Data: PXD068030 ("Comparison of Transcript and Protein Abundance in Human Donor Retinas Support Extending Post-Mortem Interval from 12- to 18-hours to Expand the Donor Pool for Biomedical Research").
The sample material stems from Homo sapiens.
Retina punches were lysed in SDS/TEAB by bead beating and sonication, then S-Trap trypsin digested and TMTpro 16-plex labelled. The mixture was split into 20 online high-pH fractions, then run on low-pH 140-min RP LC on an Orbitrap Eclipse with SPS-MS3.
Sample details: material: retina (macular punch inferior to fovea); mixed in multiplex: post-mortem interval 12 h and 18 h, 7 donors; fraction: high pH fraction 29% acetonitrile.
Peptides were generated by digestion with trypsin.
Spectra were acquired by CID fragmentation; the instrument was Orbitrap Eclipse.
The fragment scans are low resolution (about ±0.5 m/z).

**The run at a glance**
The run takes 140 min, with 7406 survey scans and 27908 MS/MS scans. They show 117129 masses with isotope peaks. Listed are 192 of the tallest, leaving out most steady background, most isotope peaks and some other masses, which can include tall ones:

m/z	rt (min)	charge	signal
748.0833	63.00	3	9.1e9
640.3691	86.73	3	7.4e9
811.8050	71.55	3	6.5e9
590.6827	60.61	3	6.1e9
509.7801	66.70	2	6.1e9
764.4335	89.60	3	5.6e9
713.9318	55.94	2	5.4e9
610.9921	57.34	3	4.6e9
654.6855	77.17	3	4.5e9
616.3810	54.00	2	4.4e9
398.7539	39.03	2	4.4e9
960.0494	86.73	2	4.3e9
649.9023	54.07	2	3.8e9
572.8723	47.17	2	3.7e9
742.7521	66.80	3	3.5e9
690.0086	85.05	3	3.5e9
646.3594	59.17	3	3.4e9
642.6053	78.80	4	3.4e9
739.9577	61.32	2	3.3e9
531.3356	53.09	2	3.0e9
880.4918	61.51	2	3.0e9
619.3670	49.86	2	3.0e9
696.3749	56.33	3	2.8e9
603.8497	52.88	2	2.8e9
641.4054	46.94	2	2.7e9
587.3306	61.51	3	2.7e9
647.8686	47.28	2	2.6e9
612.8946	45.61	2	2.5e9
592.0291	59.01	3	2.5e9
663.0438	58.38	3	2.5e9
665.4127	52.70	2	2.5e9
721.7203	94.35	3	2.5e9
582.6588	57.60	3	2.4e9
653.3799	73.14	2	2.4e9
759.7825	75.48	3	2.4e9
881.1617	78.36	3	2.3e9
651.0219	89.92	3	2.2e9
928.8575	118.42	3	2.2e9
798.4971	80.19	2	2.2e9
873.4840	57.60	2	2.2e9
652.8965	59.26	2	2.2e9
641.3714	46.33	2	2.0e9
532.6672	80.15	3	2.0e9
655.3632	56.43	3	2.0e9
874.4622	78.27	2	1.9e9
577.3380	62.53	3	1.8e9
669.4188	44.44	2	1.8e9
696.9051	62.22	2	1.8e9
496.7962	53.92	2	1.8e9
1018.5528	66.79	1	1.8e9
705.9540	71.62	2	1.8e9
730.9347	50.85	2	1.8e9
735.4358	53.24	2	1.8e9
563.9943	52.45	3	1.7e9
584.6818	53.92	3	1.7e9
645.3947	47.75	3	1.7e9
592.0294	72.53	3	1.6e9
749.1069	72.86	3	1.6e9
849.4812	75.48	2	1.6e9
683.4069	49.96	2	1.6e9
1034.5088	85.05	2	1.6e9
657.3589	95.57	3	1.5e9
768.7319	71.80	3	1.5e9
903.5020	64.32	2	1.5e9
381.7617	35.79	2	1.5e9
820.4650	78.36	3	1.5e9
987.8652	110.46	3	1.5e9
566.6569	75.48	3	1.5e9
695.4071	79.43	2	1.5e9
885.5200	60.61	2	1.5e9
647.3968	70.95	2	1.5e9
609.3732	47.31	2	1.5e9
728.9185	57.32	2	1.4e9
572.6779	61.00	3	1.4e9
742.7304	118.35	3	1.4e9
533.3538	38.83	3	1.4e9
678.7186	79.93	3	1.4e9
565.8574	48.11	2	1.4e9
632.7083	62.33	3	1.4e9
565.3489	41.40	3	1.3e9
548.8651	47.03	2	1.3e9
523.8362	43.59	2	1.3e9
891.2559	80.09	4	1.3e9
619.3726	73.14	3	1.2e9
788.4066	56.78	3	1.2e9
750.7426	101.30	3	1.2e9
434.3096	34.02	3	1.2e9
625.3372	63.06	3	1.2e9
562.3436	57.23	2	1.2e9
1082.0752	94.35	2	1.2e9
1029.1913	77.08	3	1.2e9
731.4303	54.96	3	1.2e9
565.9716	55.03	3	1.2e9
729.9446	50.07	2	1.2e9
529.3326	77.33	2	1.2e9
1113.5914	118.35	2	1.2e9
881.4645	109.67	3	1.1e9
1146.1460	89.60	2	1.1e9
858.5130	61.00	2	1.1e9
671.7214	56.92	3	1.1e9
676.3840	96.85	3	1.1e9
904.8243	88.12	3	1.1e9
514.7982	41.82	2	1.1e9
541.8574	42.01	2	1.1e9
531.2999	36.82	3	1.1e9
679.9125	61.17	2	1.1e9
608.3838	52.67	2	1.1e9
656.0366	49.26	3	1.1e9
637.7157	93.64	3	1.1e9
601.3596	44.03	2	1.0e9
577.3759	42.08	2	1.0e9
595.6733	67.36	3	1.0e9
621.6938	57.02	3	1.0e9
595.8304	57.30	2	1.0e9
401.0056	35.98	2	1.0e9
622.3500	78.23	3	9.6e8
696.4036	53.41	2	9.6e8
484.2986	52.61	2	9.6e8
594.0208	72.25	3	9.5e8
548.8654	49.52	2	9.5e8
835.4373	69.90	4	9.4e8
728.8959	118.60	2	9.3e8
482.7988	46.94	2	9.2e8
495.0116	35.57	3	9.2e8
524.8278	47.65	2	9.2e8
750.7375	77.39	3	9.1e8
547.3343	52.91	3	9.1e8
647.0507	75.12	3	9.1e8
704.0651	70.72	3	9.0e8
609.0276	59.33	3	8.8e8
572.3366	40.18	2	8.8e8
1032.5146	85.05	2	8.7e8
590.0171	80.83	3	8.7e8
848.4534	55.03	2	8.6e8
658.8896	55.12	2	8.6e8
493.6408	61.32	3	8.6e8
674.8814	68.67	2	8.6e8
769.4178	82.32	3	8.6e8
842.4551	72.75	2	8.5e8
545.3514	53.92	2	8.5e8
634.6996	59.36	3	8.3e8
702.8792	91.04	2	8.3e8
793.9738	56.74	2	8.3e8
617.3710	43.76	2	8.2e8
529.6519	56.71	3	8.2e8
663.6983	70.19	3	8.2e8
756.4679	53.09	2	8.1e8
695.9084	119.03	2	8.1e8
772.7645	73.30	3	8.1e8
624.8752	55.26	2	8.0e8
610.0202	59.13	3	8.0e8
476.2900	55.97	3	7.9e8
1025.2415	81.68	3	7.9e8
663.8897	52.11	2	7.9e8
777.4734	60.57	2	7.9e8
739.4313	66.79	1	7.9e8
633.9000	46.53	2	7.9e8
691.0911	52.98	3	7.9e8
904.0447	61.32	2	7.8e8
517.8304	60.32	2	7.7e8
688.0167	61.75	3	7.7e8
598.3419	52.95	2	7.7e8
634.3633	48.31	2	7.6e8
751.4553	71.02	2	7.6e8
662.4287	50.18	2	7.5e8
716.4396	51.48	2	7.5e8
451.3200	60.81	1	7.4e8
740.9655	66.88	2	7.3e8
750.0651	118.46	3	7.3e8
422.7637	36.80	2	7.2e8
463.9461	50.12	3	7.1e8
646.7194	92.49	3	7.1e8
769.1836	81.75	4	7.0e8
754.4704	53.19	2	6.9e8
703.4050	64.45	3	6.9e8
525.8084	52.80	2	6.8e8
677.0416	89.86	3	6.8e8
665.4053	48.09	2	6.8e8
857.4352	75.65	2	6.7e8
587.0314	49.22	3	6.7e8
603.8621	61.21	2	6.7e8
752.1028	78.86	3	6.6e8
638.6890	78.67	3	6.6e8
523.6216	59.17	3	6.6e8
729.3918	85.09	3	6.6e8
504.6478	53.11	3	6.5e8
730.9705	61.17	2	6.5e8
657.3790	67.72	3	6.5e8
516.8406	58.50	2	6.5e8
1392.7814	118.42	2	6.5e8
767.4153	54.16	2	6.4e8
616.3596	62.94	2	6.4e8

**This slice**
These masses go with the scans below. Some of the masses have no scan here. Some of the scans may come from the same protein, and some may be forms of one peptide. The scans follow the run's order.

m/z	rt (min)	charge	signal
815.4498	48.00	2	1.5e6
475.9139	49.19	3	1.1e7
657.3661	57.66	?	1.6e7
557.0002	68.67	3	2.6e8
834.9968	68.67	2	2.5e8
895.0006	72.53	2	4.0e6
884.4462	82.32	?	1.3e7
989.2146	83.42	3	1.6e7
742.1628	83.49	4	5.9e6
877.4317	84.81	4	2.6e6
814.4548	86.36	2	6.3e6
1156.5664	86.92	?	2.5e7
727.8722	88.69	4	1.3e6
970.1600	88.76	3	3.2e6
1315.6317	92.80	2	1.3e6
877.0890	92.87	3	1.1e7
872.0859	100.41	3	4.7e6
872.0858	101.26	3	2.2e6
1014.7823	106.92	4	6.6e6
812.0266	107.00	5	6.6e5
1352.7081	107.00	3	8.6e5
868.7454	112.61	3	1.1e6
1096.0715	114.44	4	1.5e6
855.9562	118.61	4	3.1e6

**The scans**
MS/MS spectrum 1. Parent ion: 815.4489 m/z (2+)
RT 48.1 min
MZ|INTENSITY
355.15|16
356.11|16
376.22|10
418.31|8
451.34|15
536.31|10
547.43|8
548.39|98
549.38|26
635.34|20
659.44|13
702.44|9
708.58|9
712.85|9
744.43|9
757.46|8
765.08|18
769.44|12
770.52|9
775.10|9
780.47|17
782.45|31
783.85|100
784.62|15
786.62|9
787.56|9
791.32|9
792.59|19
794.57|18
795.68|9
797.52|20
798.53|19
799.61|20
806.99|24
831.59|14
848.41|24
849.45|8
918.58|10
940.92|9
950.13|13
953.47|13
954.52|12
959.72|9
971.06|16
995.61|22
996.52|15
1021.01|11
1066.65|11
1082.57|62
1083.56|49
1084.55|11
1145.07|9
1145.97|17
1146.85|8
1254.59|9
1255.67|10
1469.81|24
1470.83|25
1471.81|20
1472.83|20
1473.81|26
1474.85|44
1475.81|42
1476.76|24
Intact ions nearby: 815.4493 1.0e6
Sequence: (+304.21)-AC(+57.02)VFGNEPK(+304.21), probability 0.99
From: Adenosine 3'-phospho 5'-phosphosulfate transporter 1 (SLC35B2, Q8TB61)
Marked peaks:
  376.22 b1
  451.34 y1
  536.31 b2
  548.39 y2
  549.38 y2 iso1
  635.34 b3
  659.44 y3-18
  782.45 b4
  848.41 y5
  849.45 y5 iso1
  953.47 b6
  995.61 y6
  996.52 y6 iso1
  1082.57 b7
  1083.56 b7 iso1
  1254.59 y8

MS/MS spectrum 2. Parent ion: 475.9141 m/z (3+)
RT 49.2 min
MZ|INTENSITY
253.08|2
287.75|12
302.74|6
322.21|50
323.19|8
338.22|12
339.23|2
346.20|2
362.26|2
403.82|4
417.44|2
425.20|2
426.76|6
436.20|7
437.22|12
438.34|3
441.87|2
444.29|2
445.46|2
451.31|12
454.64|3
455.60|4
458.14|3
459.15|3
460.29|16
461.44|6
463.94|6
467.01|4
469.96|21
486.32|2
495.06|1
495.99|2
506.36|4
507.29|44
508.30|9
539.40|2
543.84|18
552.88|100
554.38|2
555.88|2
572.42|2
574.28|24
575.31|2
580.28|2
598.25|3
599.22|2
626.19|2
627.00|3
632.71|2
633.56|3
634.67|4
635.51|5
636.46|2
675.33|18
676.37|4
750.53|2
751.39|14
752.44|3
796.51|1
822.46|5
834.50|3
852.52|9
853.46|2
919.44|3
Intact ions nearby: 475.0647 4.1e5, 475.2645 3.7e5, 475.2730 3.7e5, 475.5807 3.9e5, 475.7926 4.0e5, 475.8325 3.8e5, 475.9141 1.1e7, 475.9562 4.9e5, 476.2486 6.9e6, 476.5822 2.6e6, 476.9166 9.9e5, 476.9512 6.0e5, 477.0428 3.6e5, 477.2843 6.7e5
Sequence: (+304.21)-MAPFTHDFR, probability 0.99
From: Wnt inhibitory factor 1 (WIF1, Q9Y5W5)
Marked peaks:
  287.75 y4^2
  322.21 y2
  338.22 y5^2
  426.76 b5^2
  436.20 b1
  437.22 y3
  438.34 y3 iso1
  451.31 y7-18^2
  460.29 y7^2
  469.96 precursor-18^3
  507.29 b2
  508.30 b2 iso1
  543.84 b7-18^2
  552.88 b7^2
  574.28 y4
  575.31 y4 iso1
  675.33 y5
  676.37 y5 iso1
  751.39 b4
  752.44 b4 iso1
  822.46 y6
  834.50 b5-18
  852.52 b5
  853.46 b5 iso1
  919.44 y7

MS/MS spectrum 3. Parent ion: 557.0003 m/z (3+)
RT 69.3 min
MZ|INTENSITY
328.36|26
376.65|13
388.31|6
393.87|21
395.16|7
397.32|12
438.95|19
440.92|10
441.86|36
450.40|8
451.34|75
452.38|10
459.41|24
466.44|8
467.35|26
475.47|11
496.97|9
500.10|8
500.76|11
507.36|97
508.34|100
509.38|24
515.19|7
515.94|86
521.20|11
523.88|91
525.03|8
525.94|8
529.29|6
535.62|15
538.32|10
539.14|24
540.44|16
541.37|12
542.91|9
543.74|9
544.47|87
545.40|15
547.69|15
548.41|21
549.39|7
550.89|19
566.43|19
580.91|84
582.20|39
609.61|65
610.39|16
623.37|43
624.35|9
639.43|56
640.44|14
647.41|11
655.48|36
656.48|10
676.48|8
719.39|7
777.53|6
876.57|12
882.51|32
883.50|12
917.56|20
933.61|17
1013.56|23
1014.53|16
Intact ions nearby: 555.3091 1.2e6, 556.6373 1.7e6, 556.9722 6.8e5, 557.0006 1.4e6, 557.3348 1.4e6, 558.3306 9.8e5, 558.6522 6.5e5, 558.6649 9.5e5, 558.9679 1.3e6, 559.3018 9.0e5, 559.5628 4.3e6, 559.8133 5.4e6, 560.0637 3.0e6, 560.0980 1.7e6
Sequence: (+304.21)-ELELQIGMK(+304.21), probability 0.99
From: RUN and FYVE domain-containing protein 1 (RUFY1, Q96T51)
Marked peaks:
  376.65 y4^2
  395.16 b4^2
  440.92 y5^2
  450.40 b5-18^2
  451.34 y1
  452.38 y1 iso1
  459.41 b5^2
  515.94 b6^2
  529.29 b2-18
  544.47 b7^2
  582.20 y2
  609.61 b8^2 or y8-18^2
  639.43 y3
  640.44 y3 iso1
  676.48 b3
  917.56 b5

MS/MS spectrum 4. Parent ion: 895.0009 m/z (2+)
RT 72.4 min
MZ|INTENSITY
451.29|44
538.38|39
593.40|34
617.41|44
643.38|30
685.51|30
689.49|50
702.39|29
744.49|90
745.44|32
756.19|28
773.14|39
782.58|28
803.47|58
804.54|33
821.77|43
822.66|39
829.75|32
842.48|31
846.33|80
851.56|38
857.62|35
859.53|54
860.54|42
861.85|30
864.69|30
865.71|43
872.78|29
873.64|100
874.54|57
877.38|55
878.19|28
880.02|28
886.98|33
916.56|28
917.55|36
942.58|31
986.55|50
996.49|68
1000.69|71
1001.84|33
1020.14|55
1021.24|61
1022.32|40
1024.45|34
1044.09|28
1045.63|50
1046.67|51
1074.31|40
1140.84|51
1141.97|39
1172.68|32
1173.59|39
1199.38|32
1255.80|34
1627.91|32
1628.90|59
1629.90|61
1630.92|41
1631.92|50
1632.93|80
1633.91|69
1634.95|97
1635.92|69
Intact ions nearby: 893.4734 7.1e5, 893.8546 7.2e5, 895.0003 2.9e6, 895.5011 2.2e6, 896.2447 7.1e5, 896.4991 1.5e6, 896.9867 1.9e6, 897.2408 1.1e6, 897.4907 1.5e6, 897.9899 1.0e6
Sequence: (+304.21)-PTNWIEGTQAVLR, probability 0.80
From: Nectin-1 (NECTIN1, Q15223), if the peptide is right
Marked peaks:
  617.41 b3
  685.51 y12-18^2
  744.49 y7
  745.44 y7 iso1
  803.47 b4
  804.54 b4 iso1
  873.64 y8
  874.54 y8 iso1
  916.56 b5
  986.55 y9
  1045.63 b6
  1172.68 y10

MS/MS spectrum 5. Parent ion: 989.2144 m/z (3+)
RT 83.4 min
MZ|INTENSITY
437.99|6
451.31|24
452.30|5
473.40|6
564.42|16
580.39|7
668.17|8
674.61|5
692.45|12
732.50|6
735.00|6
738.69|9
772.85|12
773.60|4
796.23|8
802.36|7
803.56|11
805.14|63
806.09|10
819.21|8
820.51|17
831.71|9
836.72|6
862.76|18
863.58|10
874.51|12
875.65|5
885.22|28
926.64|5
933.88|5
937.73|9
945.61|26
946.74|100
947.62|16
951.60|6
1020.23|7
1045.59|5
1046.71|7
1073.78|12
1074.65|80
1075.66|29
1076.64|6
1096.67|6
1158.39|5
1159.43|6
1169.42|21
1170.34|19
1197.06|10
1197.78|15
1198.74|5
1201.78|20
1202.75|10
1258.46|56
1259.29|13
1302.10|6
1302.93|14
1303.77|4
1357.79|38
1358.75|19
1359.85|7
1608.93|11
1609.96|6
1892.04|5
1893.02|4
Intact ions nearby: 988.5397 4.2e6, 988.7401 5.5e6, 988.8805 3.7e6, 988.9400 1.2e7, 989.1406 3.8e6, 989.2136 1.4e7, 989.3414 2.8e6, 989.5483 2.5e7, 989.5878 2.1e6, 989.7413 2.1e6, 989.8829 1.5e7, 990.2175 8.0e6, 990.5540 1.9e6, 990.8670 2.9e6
Sequence: (+304.21)-VSQIAAAEPWPENATLYQQLK(+304.21), probability 0.99
From: Metaxin-2 (MTX2, O75431)
Marked peaks:
  451.31 y1
  452.30 y1 iso1
  564.42 y2
  692.45 y3
  732.50 b4
  803.56 b5
  805.14 y11^2
  820.51 y4
  874.51 b6
  875.65 b6 iso1
  885.22 b14^2
  926.64 b15-18^2
  937.73 y13-18^2
  945.61 b7
  946.74 y13^2
  1073.78 b17^2
  1074.65 b8
  1075.66 b8 iso1
  1096.67 y6
  1197.78 y7
  1198.74 y7 iso1
  1201.78 b19^2
  1258.46 b20^2
  1357.79 b10
  1358.75 b10 iso1
  1608.93 y11
  1609.96 y11 iso1
  1892.04 y13
  1893.02 y13 iso1

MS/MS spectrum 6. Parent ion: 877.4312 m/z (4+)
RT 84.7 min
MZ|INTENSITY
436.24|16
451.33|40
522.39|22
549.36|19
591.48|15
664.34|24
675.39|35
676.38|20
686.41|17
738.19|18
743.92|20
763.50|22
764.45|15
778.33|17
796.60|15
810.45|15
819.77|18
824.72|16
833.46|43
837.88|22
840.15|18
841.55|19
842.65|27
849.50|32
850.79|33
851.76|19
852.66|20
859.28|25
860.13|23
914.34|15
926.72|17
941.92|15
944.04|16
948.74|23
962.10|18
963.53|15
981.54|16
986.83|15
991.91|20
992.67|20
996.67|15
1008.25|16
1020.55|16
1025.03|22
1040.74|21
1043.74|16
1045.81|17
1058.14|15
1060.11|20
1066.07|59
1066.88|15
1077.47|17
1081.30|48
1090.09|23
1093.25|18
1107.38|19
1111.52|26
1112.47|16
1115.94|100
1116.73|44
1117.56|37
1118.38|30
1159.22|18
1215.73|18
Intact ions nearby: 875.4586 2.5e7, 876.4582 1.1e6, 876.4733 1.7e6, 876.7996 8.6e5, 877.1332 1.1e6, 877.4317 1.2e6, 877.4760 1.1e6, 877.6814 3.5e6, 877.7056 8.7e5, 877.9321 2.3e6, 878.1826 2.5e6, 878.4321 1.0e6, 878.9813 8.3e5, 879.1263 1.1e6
Sequence: (+304.21)-MIDVDSLTDK(+304.21)EC(+57.02)DWLNNYHLTC(+57.02)R, probability 0.99
From: Xaa-Pro aminopeptidase 1 (XPNPEP1, Q9NQW7)
Marked peaks:
  436.24 y3 or b1
  549.36 y4 or b2
  664.34 b3
  686.41 y5
  763.50 b4
  849.50 y6
  963.53 y7
  1066.07 b13^2
  1077.47 y8
  1107.38 y14^2
  1159.22 b14^2

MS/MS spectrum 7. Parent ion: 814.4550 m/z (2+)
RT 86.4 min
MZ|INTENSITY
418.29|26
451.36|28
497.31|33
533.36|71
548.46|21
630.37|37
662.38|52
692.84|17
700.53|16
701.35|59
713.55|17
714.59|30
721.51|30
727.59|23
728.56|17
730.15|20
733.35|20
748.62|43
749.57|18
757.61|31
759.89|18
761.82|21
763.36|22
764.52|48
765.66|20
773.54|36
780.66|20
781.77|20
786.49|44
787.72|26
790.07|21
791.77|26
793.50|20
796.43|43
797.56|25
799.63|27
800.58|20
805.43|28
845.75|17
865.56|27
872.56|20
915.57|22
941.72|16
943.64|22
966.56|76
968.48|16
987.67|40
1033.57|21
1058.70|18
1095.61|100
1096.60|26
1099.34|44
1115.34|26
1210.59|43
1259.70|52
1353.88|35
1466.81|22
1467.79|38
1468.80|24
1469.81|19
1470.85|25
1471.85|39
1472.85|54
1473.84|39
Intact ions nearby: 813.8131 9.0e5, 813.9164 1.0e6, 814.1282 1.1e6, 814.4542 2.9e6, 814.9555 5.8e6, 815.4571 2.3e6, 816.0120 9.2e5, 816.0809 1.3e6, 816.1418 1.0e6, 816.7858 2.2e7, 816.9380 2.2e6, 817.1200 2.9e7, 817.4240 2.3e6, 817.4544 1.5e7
Sequence: (+304.21)-LDEPLASYIFR, probability 0.99
From: PAS domain-containing serine/threonine-protein kinase (PASK, Q96RG2)
Marked peaks:
  418.29 b1
  533.36 b2
  548.46 y9^2
  662.38 b3
  805.43 precursor-18^2
  872.56 b5
  915.57 a6
  943.64 b6
  966.56 y8
  1095.61 y9
  1096.60 y9 iso1
  1210.59 y10

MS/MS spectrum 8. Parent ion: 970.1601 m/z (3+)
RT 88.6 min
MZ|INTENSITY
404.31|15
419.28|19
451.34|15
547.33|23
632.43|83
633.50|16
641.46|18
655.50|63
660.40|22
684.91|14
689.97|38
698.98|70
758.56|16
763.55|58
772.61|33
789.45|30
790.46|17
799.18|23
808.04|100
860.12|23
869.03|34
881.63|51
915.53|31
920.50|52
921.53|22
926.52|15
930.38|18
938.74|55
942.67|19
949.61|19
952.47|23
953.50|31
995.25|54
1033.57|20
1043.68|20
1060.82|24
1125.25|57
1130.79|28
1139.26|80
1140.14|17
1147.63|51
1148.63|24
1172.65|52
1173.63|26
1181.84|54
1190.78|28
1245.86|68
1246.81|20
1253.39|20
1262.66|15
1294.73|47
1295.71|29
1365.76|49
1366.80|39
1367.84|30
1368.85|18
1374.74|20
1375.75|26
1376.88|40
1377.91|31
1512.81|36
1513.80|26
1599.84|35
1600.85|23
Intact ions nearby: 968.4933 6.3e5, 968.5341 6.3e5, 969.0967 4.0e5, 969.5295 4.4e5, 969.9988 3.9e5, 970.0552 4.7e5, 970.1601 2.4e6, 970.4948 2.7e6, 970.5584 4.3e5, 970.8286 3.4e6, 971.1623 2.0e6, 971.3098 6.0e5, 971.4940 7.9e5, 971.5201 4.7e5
Sequence: (+304.21)-VVEPGEQEHSFAFNIMEIQPFR, probability 0.99
From: Semaphorin-7A (SEMA7A, O75326)
Marked peaks:
  404.31 b1
  419.28 y3
  547.33 y4
  632.43 b3
  633.50 b3 iso1
  655.50 b9^2
  660.40 y5
  698.98 b10^2
  763.55 b11-18^2
  772.61 b11^2
  789.45 y6
  790.46 y6 iso1
  799.18 b12-18^2
  808.04 b12^2
  860.12 y14-18^2
  869.03 y14^2
  881.63 b13^2
  915.53 b6
  920.50 y7
  921.53 y7 iso1
  938.74 b14^2
  995.25 b15^2
  1033.57 y8
  1043.68 b7
  1060.82 b16^2
  1125.25 b17^2
  1139.26 y19^2
  1147.63 y9
  1148.63 y9 iso1
  1172.65 b8
  1173.63 b8 iso1
  1181.84 b18^2
  1245.86 b19^2
  1253.39 y21^2
  1294.73 y10
  1295.71 y10 iso1
  1365.76 y11
  1366.80 y11 iso1
  1512.81 y12
  1513.80 y12 iso1
  1599.84 y13
  1600.85 y13 iso1

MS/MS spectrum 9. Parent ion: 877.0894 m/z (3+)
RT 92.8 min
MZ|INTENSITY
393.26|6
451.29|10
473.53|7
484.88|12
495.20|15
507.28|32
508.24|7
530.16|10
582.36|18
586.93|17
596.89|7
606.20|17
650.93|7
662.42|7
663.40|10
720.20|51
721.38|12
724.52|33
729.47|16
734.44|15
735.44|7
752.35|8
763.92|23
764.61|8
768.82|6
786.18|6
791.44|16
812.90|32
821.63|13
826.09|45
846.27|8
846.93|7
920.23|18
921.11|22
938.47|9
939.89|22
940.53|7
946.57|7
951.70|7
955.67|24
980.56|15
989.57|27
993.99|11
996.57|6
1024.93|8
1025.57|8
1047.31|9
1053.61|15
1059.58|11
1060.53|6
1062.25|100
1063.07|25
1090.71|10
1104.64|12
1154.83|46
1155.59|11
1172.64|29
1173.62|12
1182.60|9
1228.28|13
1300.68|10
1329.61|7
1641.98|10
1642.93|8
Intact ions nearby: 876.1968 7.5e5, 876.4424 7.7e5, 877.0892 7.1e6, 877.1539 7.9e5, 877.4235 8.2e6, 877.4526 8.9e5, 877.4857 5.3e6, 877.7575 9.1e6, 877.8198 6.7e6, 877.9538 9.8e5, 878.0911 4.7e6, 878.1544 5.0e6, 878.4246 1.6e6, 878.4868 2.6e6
Sequence: (+304.21)-YGM(+15.99)NC(+57.02)LIQFEDFANVNAFR, probability 0.99
From: NADP-dependent malic enzyme (ME1, P48163)
Marked peaks:
  393.26 y3
  507.28 y4
  508.24 y4 iso1
  586.93 b7^2
  606.20 y5
  650.93 b8^2
  720.20 y6
  721.38 y6 iso1
  724.52 b9^2
  729.47 y12^2
  791.44 y7
  846.27 b11^2
  920.23 b12^2
  938.47 y8
  955.67 b13^2
  1053.61 y9
  1059.58 b6
  1060.53 b6 iso1
  1062.25 b15^2
  1154.83 b17^2
  1172.64 b7
  1173.62 b7 iso1
  1182.60 y10
  1228.28 b18^2
  1300.68 b8
  1329.61 y11

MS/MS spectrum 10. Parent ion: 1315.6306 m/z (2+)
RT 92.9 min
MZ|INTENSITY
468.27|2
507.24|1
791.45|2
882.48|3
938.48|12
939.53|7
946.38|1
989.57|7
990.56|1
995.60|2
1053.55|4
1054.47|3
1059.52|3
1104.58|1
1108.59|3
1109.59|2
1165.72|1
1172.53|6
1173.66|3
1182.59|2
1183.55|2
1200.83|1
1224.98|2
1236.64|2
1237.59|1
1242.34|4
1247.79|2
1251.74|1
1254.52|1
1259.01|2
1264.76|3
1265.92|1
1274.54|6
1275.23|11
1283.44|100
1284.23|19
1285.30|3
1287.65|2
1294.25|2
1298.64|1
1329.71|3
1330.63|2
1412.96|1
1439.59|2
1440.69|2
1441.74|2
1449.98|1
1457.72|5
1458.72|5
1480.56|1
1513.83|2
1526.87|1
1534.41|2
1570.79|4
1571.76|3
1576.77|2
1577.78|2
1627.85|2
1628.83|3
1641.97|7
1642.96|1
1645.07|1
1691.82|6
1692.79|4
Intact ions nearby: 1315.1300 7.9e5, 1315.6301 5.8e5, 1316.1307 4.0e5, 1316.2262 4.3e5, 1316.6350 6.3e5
Sequence: (+304.21)-YGM(+15.99)NC(+57.02)LIQFEDFANVNAFR via the M+1 peak, probability 0.99
From: NADP-dependent malic enzyme (ME1, P48163)
Marked peaks:
  791.45 y7
  938.48 y8
  939.53 y8 iso1
  1053.55 y9
  1054.47 y9 iso1
  1059.52 b6
  1172.53 b7
  1173.66 b7 iso1
  1182.59 y10
  1283.44 b8-17
  1329.71 y11
  1330.63 y11 iso1
  1457.72 y12
  1458.72 y12 iso1
  1570.79 y13
  1571.76 y13 iso1
  1576.77 b10
  1577.78 b10 iso1
  1691.82 b11
  1692.79 b11 iso1

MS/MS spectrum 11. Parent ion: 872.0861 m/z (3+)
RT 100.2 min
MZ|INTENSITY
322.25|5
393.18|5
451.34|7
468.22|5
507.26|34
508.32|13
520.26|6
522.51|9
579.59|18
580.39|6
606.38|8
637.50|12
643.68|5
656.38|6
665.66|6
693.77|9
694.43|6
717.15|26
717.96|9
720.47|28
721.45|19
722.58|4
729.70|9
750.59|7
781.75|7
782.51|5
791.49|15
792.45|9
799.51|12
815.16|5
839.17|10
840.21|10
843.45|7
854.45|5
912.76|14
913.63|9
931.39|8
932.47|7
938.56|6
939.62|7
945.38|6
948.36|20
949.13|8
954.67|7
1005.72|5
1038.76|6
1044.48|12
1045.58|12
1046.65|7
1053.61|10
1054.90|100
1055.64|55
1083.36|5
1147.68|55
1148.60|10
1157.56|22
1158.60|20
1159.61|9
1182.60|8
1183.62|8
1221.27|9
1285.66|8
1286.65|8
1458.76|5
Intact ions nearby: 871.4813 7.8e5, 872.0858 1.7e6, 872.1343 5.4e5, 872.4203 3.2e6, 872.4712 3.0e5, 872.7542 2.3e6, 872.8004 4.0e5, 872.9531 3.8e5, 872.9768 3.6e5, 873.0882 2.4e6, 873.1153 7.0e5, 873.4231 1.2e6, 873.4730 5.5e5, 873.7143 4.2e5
Relative to scan 9, this peptide measures about 15.01 Da lighter. The peaks in common include that scan's y4, y5, y6, y7, y8, y9, y10 and y12^2. Shifted by that mass, divided by the ion's charge: that scan's b6 to 1044.48, b7 to 1157.56, b8 to 1285.66, b9^2 to 717.15, b11^2 to 839.17.
Sequence: (+304.21)-YGMN(+0.98)C(+57.02)LIQFEDFANVNAFR, probability 0.98
From: NADP-dependent malic enzyme (ME1, P48163)
Marked peaks:
  322.25 y2
  393.18 y3
  468.22 b1
  507.26 y4
  508.32 y4 iso1
  606.38 y5
  656.38 b3
  717.15 b9^2
  720.47 y6
  729.70 y12^2
  791.49 y7
  792.45 y7 iso1
  839.17 b11^2
  912.76 b12^2
  931.39 b5
  938.56 y8
  948.36 b13^2
  1044.48 b6
  1045.58 y17^2 or b15-18^2
  1053.61 y9
  1054.90 b15^2
  1157.56 b7
  1158.60 b7 iso1
  1182.60 y10
  1285.66 b8
  1286.65 b8 iso1

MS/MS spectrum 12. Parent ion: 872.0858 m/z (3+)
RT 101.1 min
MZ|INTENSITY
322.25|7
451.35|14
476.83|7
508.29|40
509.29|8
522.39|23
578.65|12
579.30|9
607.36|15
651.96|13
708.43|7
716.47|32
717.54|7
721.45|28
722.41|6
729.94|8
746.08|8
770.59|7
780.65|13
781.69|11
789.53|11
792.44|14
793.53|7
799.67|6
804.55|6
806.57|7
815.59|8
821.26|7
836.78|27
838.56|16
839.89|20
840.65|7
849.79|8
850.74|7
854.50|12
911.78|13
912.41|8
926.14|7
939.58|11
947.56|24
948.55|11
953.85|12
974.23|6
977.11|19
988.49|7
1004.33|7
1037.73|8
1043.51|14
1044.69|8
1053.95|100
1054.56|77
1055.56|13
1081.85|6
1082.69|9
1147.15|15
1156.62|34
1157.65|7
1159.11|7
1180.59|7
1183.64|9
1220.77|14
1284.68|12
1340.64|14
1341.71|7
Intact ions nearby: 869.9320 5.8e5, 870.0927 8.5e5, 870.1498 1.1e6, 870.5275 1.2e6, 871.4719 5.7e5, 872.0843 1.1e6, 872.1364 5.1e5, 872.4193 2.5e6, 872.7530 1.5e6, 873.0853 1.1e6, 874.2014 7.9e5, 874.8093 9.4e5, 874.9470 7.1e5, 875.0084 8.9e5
Against scan 9, this peptide measures about 15.01 Da lighter. Shared peaks include scan 9's y12^2. Shifted by that mass, divided by the ion's charge: that scan's b11^2 to 838.56, b17^2 to 1147.15, b18^2 to 1220.77.
Sequence: (+304.21)-YGMNC(+57.02)LIQFEDFANVN(+0.98)AFR, probability 0.90
From: NADP-dependent malic enzyme (ME1, P48163)
Marked peaks:
  322.25 y2
  508.29 y4
  509.29 y4 iso1
  522.39 b6^2
  607.36 y5
  716.47 b9^2
  721.45 y6
  722.41 y6 iso1
  729.94 y12^2
  792.44 y7
  793.53 y7 iso1
  838.56 b11^2
  912.41 b5-18
  939.58 y8
  947.56 b13^2
  1043.51 b6
  1044.69 b6 iso1
  1053.95 b15^2
  1054.56 y9
  1055.56 y9 iso1
  1147.15 b17^2
  1156.62 b7
  1157.65 b7 iso1
  1183.64 y10
  1220.77 b18^2
  1284.68 b8

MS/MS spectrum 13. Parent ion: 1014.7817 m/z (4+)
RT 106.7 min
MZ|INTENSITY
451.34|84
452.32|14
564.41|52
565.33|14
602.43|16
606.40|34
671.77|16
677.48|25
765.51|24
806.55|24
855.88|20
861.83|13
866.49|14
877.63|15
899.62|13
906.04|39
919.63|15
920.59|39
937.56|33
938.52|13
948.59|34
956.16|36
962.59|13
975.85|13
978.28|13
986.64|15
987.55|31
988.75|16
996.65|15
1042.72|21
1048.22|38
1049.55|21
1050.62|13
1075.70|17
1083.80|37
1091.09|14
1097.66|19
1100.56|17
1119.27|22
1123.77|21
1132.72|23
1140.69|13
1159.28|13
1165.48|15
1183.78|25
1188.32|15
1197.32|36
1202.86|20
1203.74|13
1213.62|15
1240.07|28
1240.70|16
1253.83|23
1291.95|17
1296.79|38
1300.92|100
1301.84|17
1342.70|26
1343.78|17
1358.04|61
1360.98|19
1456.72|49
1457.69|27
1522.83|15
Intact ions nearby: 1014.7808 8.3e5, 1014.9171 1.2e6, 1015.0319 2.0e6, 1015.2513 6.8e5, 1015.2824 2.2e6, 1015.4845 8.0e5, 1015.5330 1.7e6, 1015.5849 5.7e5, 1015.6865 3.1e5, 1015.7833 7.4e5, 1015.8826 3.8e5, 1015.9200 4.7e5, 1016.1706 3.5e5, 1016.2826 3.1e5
Sequence: (+304.21)-LALYTAC(+57.02)GGMNPQEC(+57.02)LPVILDVGTENEELLK(+304.21), probability 0.99
From: NADP-dependent malic enzyme (ME1, P48163)
Marked peaks:
  451.34 y1
  452.32 y1 iso1
  564.41 y2
  565.33 y2 iso1
  602.43 b3
  606.40 b9^2
  677.48 y3
  765.51 b4
  806.55 y4
  866.49 b5
  906.04 b14^2
  919.63 b6-18
  937.56 b6
  938.52 b6 iso1
  987.55 y15^2
  1042.72 b16^2
  1049.55 y6
  1050.62 y6 iso1
  1091.09 b17^2
  1097.66 b7
  1123.77 y17^2
  1140.69 b18^2
  1188.32 y18^2 or b19-18^2
  1197.32 b19^2
  1253.83 b20^2
  1300.92 y20^2
  1342.70 b10
  1343.78 b10 iso1
  1358.04 y21^2
  1360.98 b22^2
  1456.72 b11
  1457.69 b11 iso1

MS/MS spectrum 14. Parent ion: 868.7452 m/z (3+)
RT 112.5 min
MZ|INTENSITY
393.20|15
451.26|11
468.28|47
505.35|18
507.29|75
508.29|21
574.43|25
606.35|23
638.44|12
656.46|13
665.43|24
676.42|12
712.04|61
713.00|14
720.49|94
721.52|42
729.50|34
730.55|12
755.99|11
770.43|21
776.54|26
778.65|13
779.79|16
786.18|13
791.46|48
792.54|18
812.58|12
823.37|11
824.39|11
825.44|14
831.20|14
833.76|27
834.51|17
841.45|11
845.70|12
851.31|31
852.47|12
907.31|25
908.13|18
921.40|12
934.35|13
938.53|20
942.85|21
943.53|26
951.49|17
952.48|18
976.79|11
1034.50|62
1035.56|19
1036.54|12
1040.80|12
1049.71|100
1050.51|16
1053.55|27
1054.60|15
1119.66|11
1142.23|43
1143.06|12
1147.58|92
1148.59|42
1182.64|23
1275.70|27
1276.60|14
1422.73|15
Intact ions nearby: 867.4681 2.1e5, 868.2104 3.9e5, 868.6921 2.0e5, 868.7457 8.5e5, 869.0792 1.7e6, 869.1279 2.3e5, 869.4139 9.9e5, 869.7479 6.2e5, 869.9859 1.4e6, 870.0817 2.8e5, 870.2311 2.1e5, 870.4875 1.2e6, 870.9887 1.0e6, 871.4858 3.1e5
Against scan 11, the neutral mass is about 10.02 Da lighter. Recurring here: that scan's y4, y5, y6, y7, y8, y9, y10 and y12^2. Shifted by that mass, divided by the ion's charge: scan 11's b5 to 921.40, b6 to 1034.50, b7 to 1147.58, b8 to 1275.70, b9^2 to 712.04.
Sequence: (+304.21)-YGMNC(+47.98)LIQFEDFANVNAFR, probability 0.90
From: NADP-dependent malic enzyme (ME1, P48163)
Marked peaks:
  393.20 y3
  468.28 b1
  507.29 y4
  508.29 y4 iso1
  606.35 y5
  638.44 b3-18 or b8^2
  656.46 b3 or y11-18^2
  665.43 y11^2
  712.04 b9^2
  720.49 y6
  721.52 y6 iso1
  729.50 y12^2
  770.43 b4
  776.54 b10^2
  786.18 y13^2
  791.46 y7
  792.54 y7 iso1
  921.40 b5
  938.53 y8
  1034.50 b6
  1035.56 b6 iso1
  1040.80 y17^2 or b15-18^2
  1049.71 b15^2
  1053.55 y9
  1054.60 y9 iso1
  1142.23 b17^2
  1147.58 b7
  1148.59 b7 iso1
  1182.64 y10
  1275.70 b8
  1276.60 b8 iso1
  1422.73 b9

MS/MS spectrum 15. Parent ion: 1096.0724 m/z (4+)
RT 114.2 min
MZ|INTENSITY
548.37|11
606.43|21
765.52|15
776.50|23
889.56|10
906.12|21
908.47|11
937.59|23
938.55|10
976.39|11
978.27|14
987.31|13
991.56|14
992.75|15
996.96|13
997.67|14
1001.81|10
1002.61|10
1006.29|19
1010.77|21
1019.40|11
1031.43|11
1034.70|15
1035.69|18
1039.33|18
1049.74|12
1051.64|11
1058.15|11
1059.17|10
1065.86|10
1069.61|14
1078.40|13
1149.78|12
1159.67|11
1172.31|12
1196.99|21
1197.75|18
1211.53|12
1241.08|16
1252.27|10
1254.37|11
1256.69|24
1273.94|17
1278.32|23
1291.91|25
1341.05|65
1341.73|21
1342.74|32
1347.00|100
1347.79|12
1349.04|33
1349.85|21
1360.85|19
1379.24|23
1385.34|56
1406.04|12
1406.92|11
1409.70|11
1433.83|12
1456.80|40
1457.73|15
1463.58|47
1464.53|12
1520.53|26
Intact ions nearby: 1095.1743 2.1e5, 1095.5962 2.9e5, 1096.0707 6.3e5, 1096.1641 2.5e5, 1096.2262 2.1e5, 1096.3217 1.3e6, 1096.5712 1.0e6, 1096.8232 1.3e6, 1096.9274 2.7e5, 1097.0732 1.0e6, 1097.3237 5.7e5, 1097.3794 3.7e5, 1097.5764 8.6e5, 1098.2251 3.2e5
Against scan 13, this peptide measures about 325.16 Da heavier. Shared peaks include scan 13's b4, b6, b10, b11 and b22^2. Moved by the same mass, divided by the ion's charge: that scan's y1 to 776.50 (y4 here), y2 to 889.56 (y5 here), y3 to 1002.61 (y6 here), y15^2 to 1149.78 (y18^2 here), y20^2 to 1463.58 (y23^2 here).
Sequence: (+304.21)-LALYTAC(+57.02)GGMNPQEC(+57.02)LPVILDVGTENEELLK(+304.21)DPL, probability 0.90
From: NADP-dependent malic enzyme (ME1, P48163)
Marked peaks:
  765.52 b4
  776.50 y4
  889.56 y5
  937.59 b6
  938.55 b6 iso1
  1002.61 y6
  1051.64 y16^2
  1149.78 y18^2
  1211.53 b9
  1342.74 b10
  1360.85 b22^2
  1456.80 b11
  1457.73 b11 iso1
  1463.58 y23^2
  1520.53 y24^2

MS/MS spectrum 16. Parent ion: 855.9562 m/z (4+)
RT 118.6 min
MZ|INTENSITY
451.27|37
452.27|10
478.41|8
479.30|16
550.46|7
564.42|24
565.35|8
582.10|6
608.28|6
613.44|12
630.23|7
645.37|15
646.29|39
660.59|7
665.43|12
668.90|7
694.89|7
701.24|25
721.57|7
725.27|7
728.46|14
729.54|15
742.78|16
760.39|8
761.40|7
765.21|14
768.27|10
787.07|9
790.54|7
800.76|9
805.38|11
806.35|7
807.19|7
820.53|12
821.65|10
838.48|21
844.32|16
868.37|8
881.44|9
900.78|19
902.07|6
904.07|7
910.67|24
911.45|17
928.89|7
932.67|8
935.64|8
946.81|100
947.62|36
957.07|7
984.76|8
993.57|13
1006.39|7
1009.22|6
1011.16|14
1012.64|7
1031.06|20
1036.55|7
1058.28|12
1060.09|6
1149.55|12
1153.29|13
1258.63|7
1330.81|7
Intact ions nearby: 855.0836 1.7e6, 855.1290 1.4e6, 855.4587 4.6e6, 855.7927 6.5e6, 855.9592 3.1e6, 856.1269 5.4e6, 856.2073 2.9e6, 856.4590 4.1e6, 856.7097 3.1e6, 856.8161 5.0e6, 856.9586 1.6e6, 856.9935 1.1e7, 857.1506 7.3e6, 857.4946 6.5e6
Against scan 5, the neutral mass is about 455.17 Da heavier. Recurring here: that scan's y1, y2 and y4. Shifted by that mass: that scan's b5 to 1258.63 (b12 here).
Sequence: (+42.01)-SLVAEAFVSQIAAAEPWPENATLYQQLK(+304.21), probability 0.90
From: Metaxin-2 (MTX2, O75431)
Marked peaks:
  451.27 y1
  452.27 y1 iso1
  564.42 y2
  565.35 y2 iso1
  613.44 b6
  701.24 b14^2
  760.39 b7
  820.53 y4
  946.81 y13^2 or b18-18^2
  1011.16 y14^2 or b19-18^2
  1258.63 b12

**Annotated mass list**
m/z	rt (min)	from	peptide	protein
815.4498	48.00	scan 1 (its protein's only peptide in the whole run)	(+304.21)-AC(+57.02)VFGNEPK(+304.21)	SLC35B2 (rests on one peptide)
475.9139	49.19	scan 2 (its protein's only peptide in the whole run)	(+304.21)-MAPFTHDFR	WIF1 (rests on one peptide)
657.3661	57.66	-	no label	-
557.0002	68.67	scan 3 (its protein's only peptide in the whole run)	(+304.21)-ELELQIGMK(+304.21)	RUFY1 (rests on one peptide)
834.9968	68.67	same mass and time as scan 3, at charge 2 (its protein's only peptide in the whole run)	(+304.21)-ELELQIGMK(+304.21)	RUFY1 (rests on one peptide)
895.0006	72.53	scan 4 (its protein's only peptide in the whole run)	(+304.21)-PTNWIEGTQAVLR (uncertain)	NECTIN1, if the peptide is right (rests on one peptide)
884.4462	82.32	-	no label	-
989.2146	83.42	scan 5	(+304.21)-VSQIAAAEPWPENATLYQQLK(+304.21)	MTX2
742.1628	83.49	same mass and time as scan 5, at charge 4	(+304.21)-VSQIAAAEPWPENATLYQQLK(+304.21)	MTX2
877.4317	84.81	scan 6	(+304.21)-MIDVDSLTDK(+304.21)EC(+57.02)DWLNNYHLTC(+57.02)R	XPNPEP1
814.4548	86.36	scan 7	(+304.21)-LDEPLASYIFR	PASK
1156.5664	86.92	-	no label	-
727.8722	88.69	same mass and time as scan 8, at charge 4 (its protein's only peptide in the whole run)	(+304.21)-VVEPGEQEHSFAFNIMEIQPFR	SEMA7A (rests on one peptide)
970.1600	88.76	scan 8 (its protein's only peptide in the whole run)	(+304.21)-VVEPGEQEHSFAFNIMEIQPFR	SEMA7A (rests on one peptide)
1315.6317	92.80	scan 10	(+304.21)-YGM(+15.99)NC(+57.02)LIQFEDFANVNAFR via the M+1 peak	ME1
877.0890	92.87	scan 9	(+304.21)-YGM(+15.99)NC(+57.02)LIQFEDFANVNAFR	ME1
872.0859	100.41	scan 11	(+304.21)-YGMN(+0.98)C(+57.02)LIQFEDFANVNAFR	ME1
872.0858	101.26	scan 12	(+304.21)-YGMNC(+57.02)LIQFEDFANVN(+0.98)AFR	ME1
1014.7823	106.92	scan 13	(+304.21)-LALYTAC(+57.02)GGMNPQEC(+57.02)LPVILDVGTENEELLK(+304.21)	ME1
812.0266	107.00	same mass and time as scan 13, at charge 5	(+304.21)-LALYTAC(+57.02)GGMNPQEC(+57.02)LPVILDVGTENEELLK(+304.21)	ME1
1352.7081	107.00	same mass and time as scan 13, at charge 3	(+304.21)-LALYTAC(+57.02)GGMNPQEC(+57.02)LPVILDVGTENEELLK(+304.21)	ME1
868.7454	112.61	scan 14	(+304.21)-YGMNC(+47.98)LIQFEDFANVNAFR	ME1
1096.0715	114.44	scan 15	(+304.21)-LALYTAC(+57.02)GGMNPQEC(+57.02)LPVILDVGTENEELLK(+304.21)DPL	ME1
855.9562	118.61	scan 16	(+42.01)-SLVAEAFVSQIAAAEPWPENATLYQQLK(+304.21)	MTX2

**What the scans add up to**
- Scans 5 and 16: 2 peptides of Metaxin-2 (MTX2, O75431). These scans cover residues 2-29 of its 263 residues.
- Scans 9, 10, 11, 12, 13, 14 and 15: 3 peptides of NADP-dependent malic enzyme (ME1, P48163). These scans cover residues 174-207 and 236-254 of its 572 residues.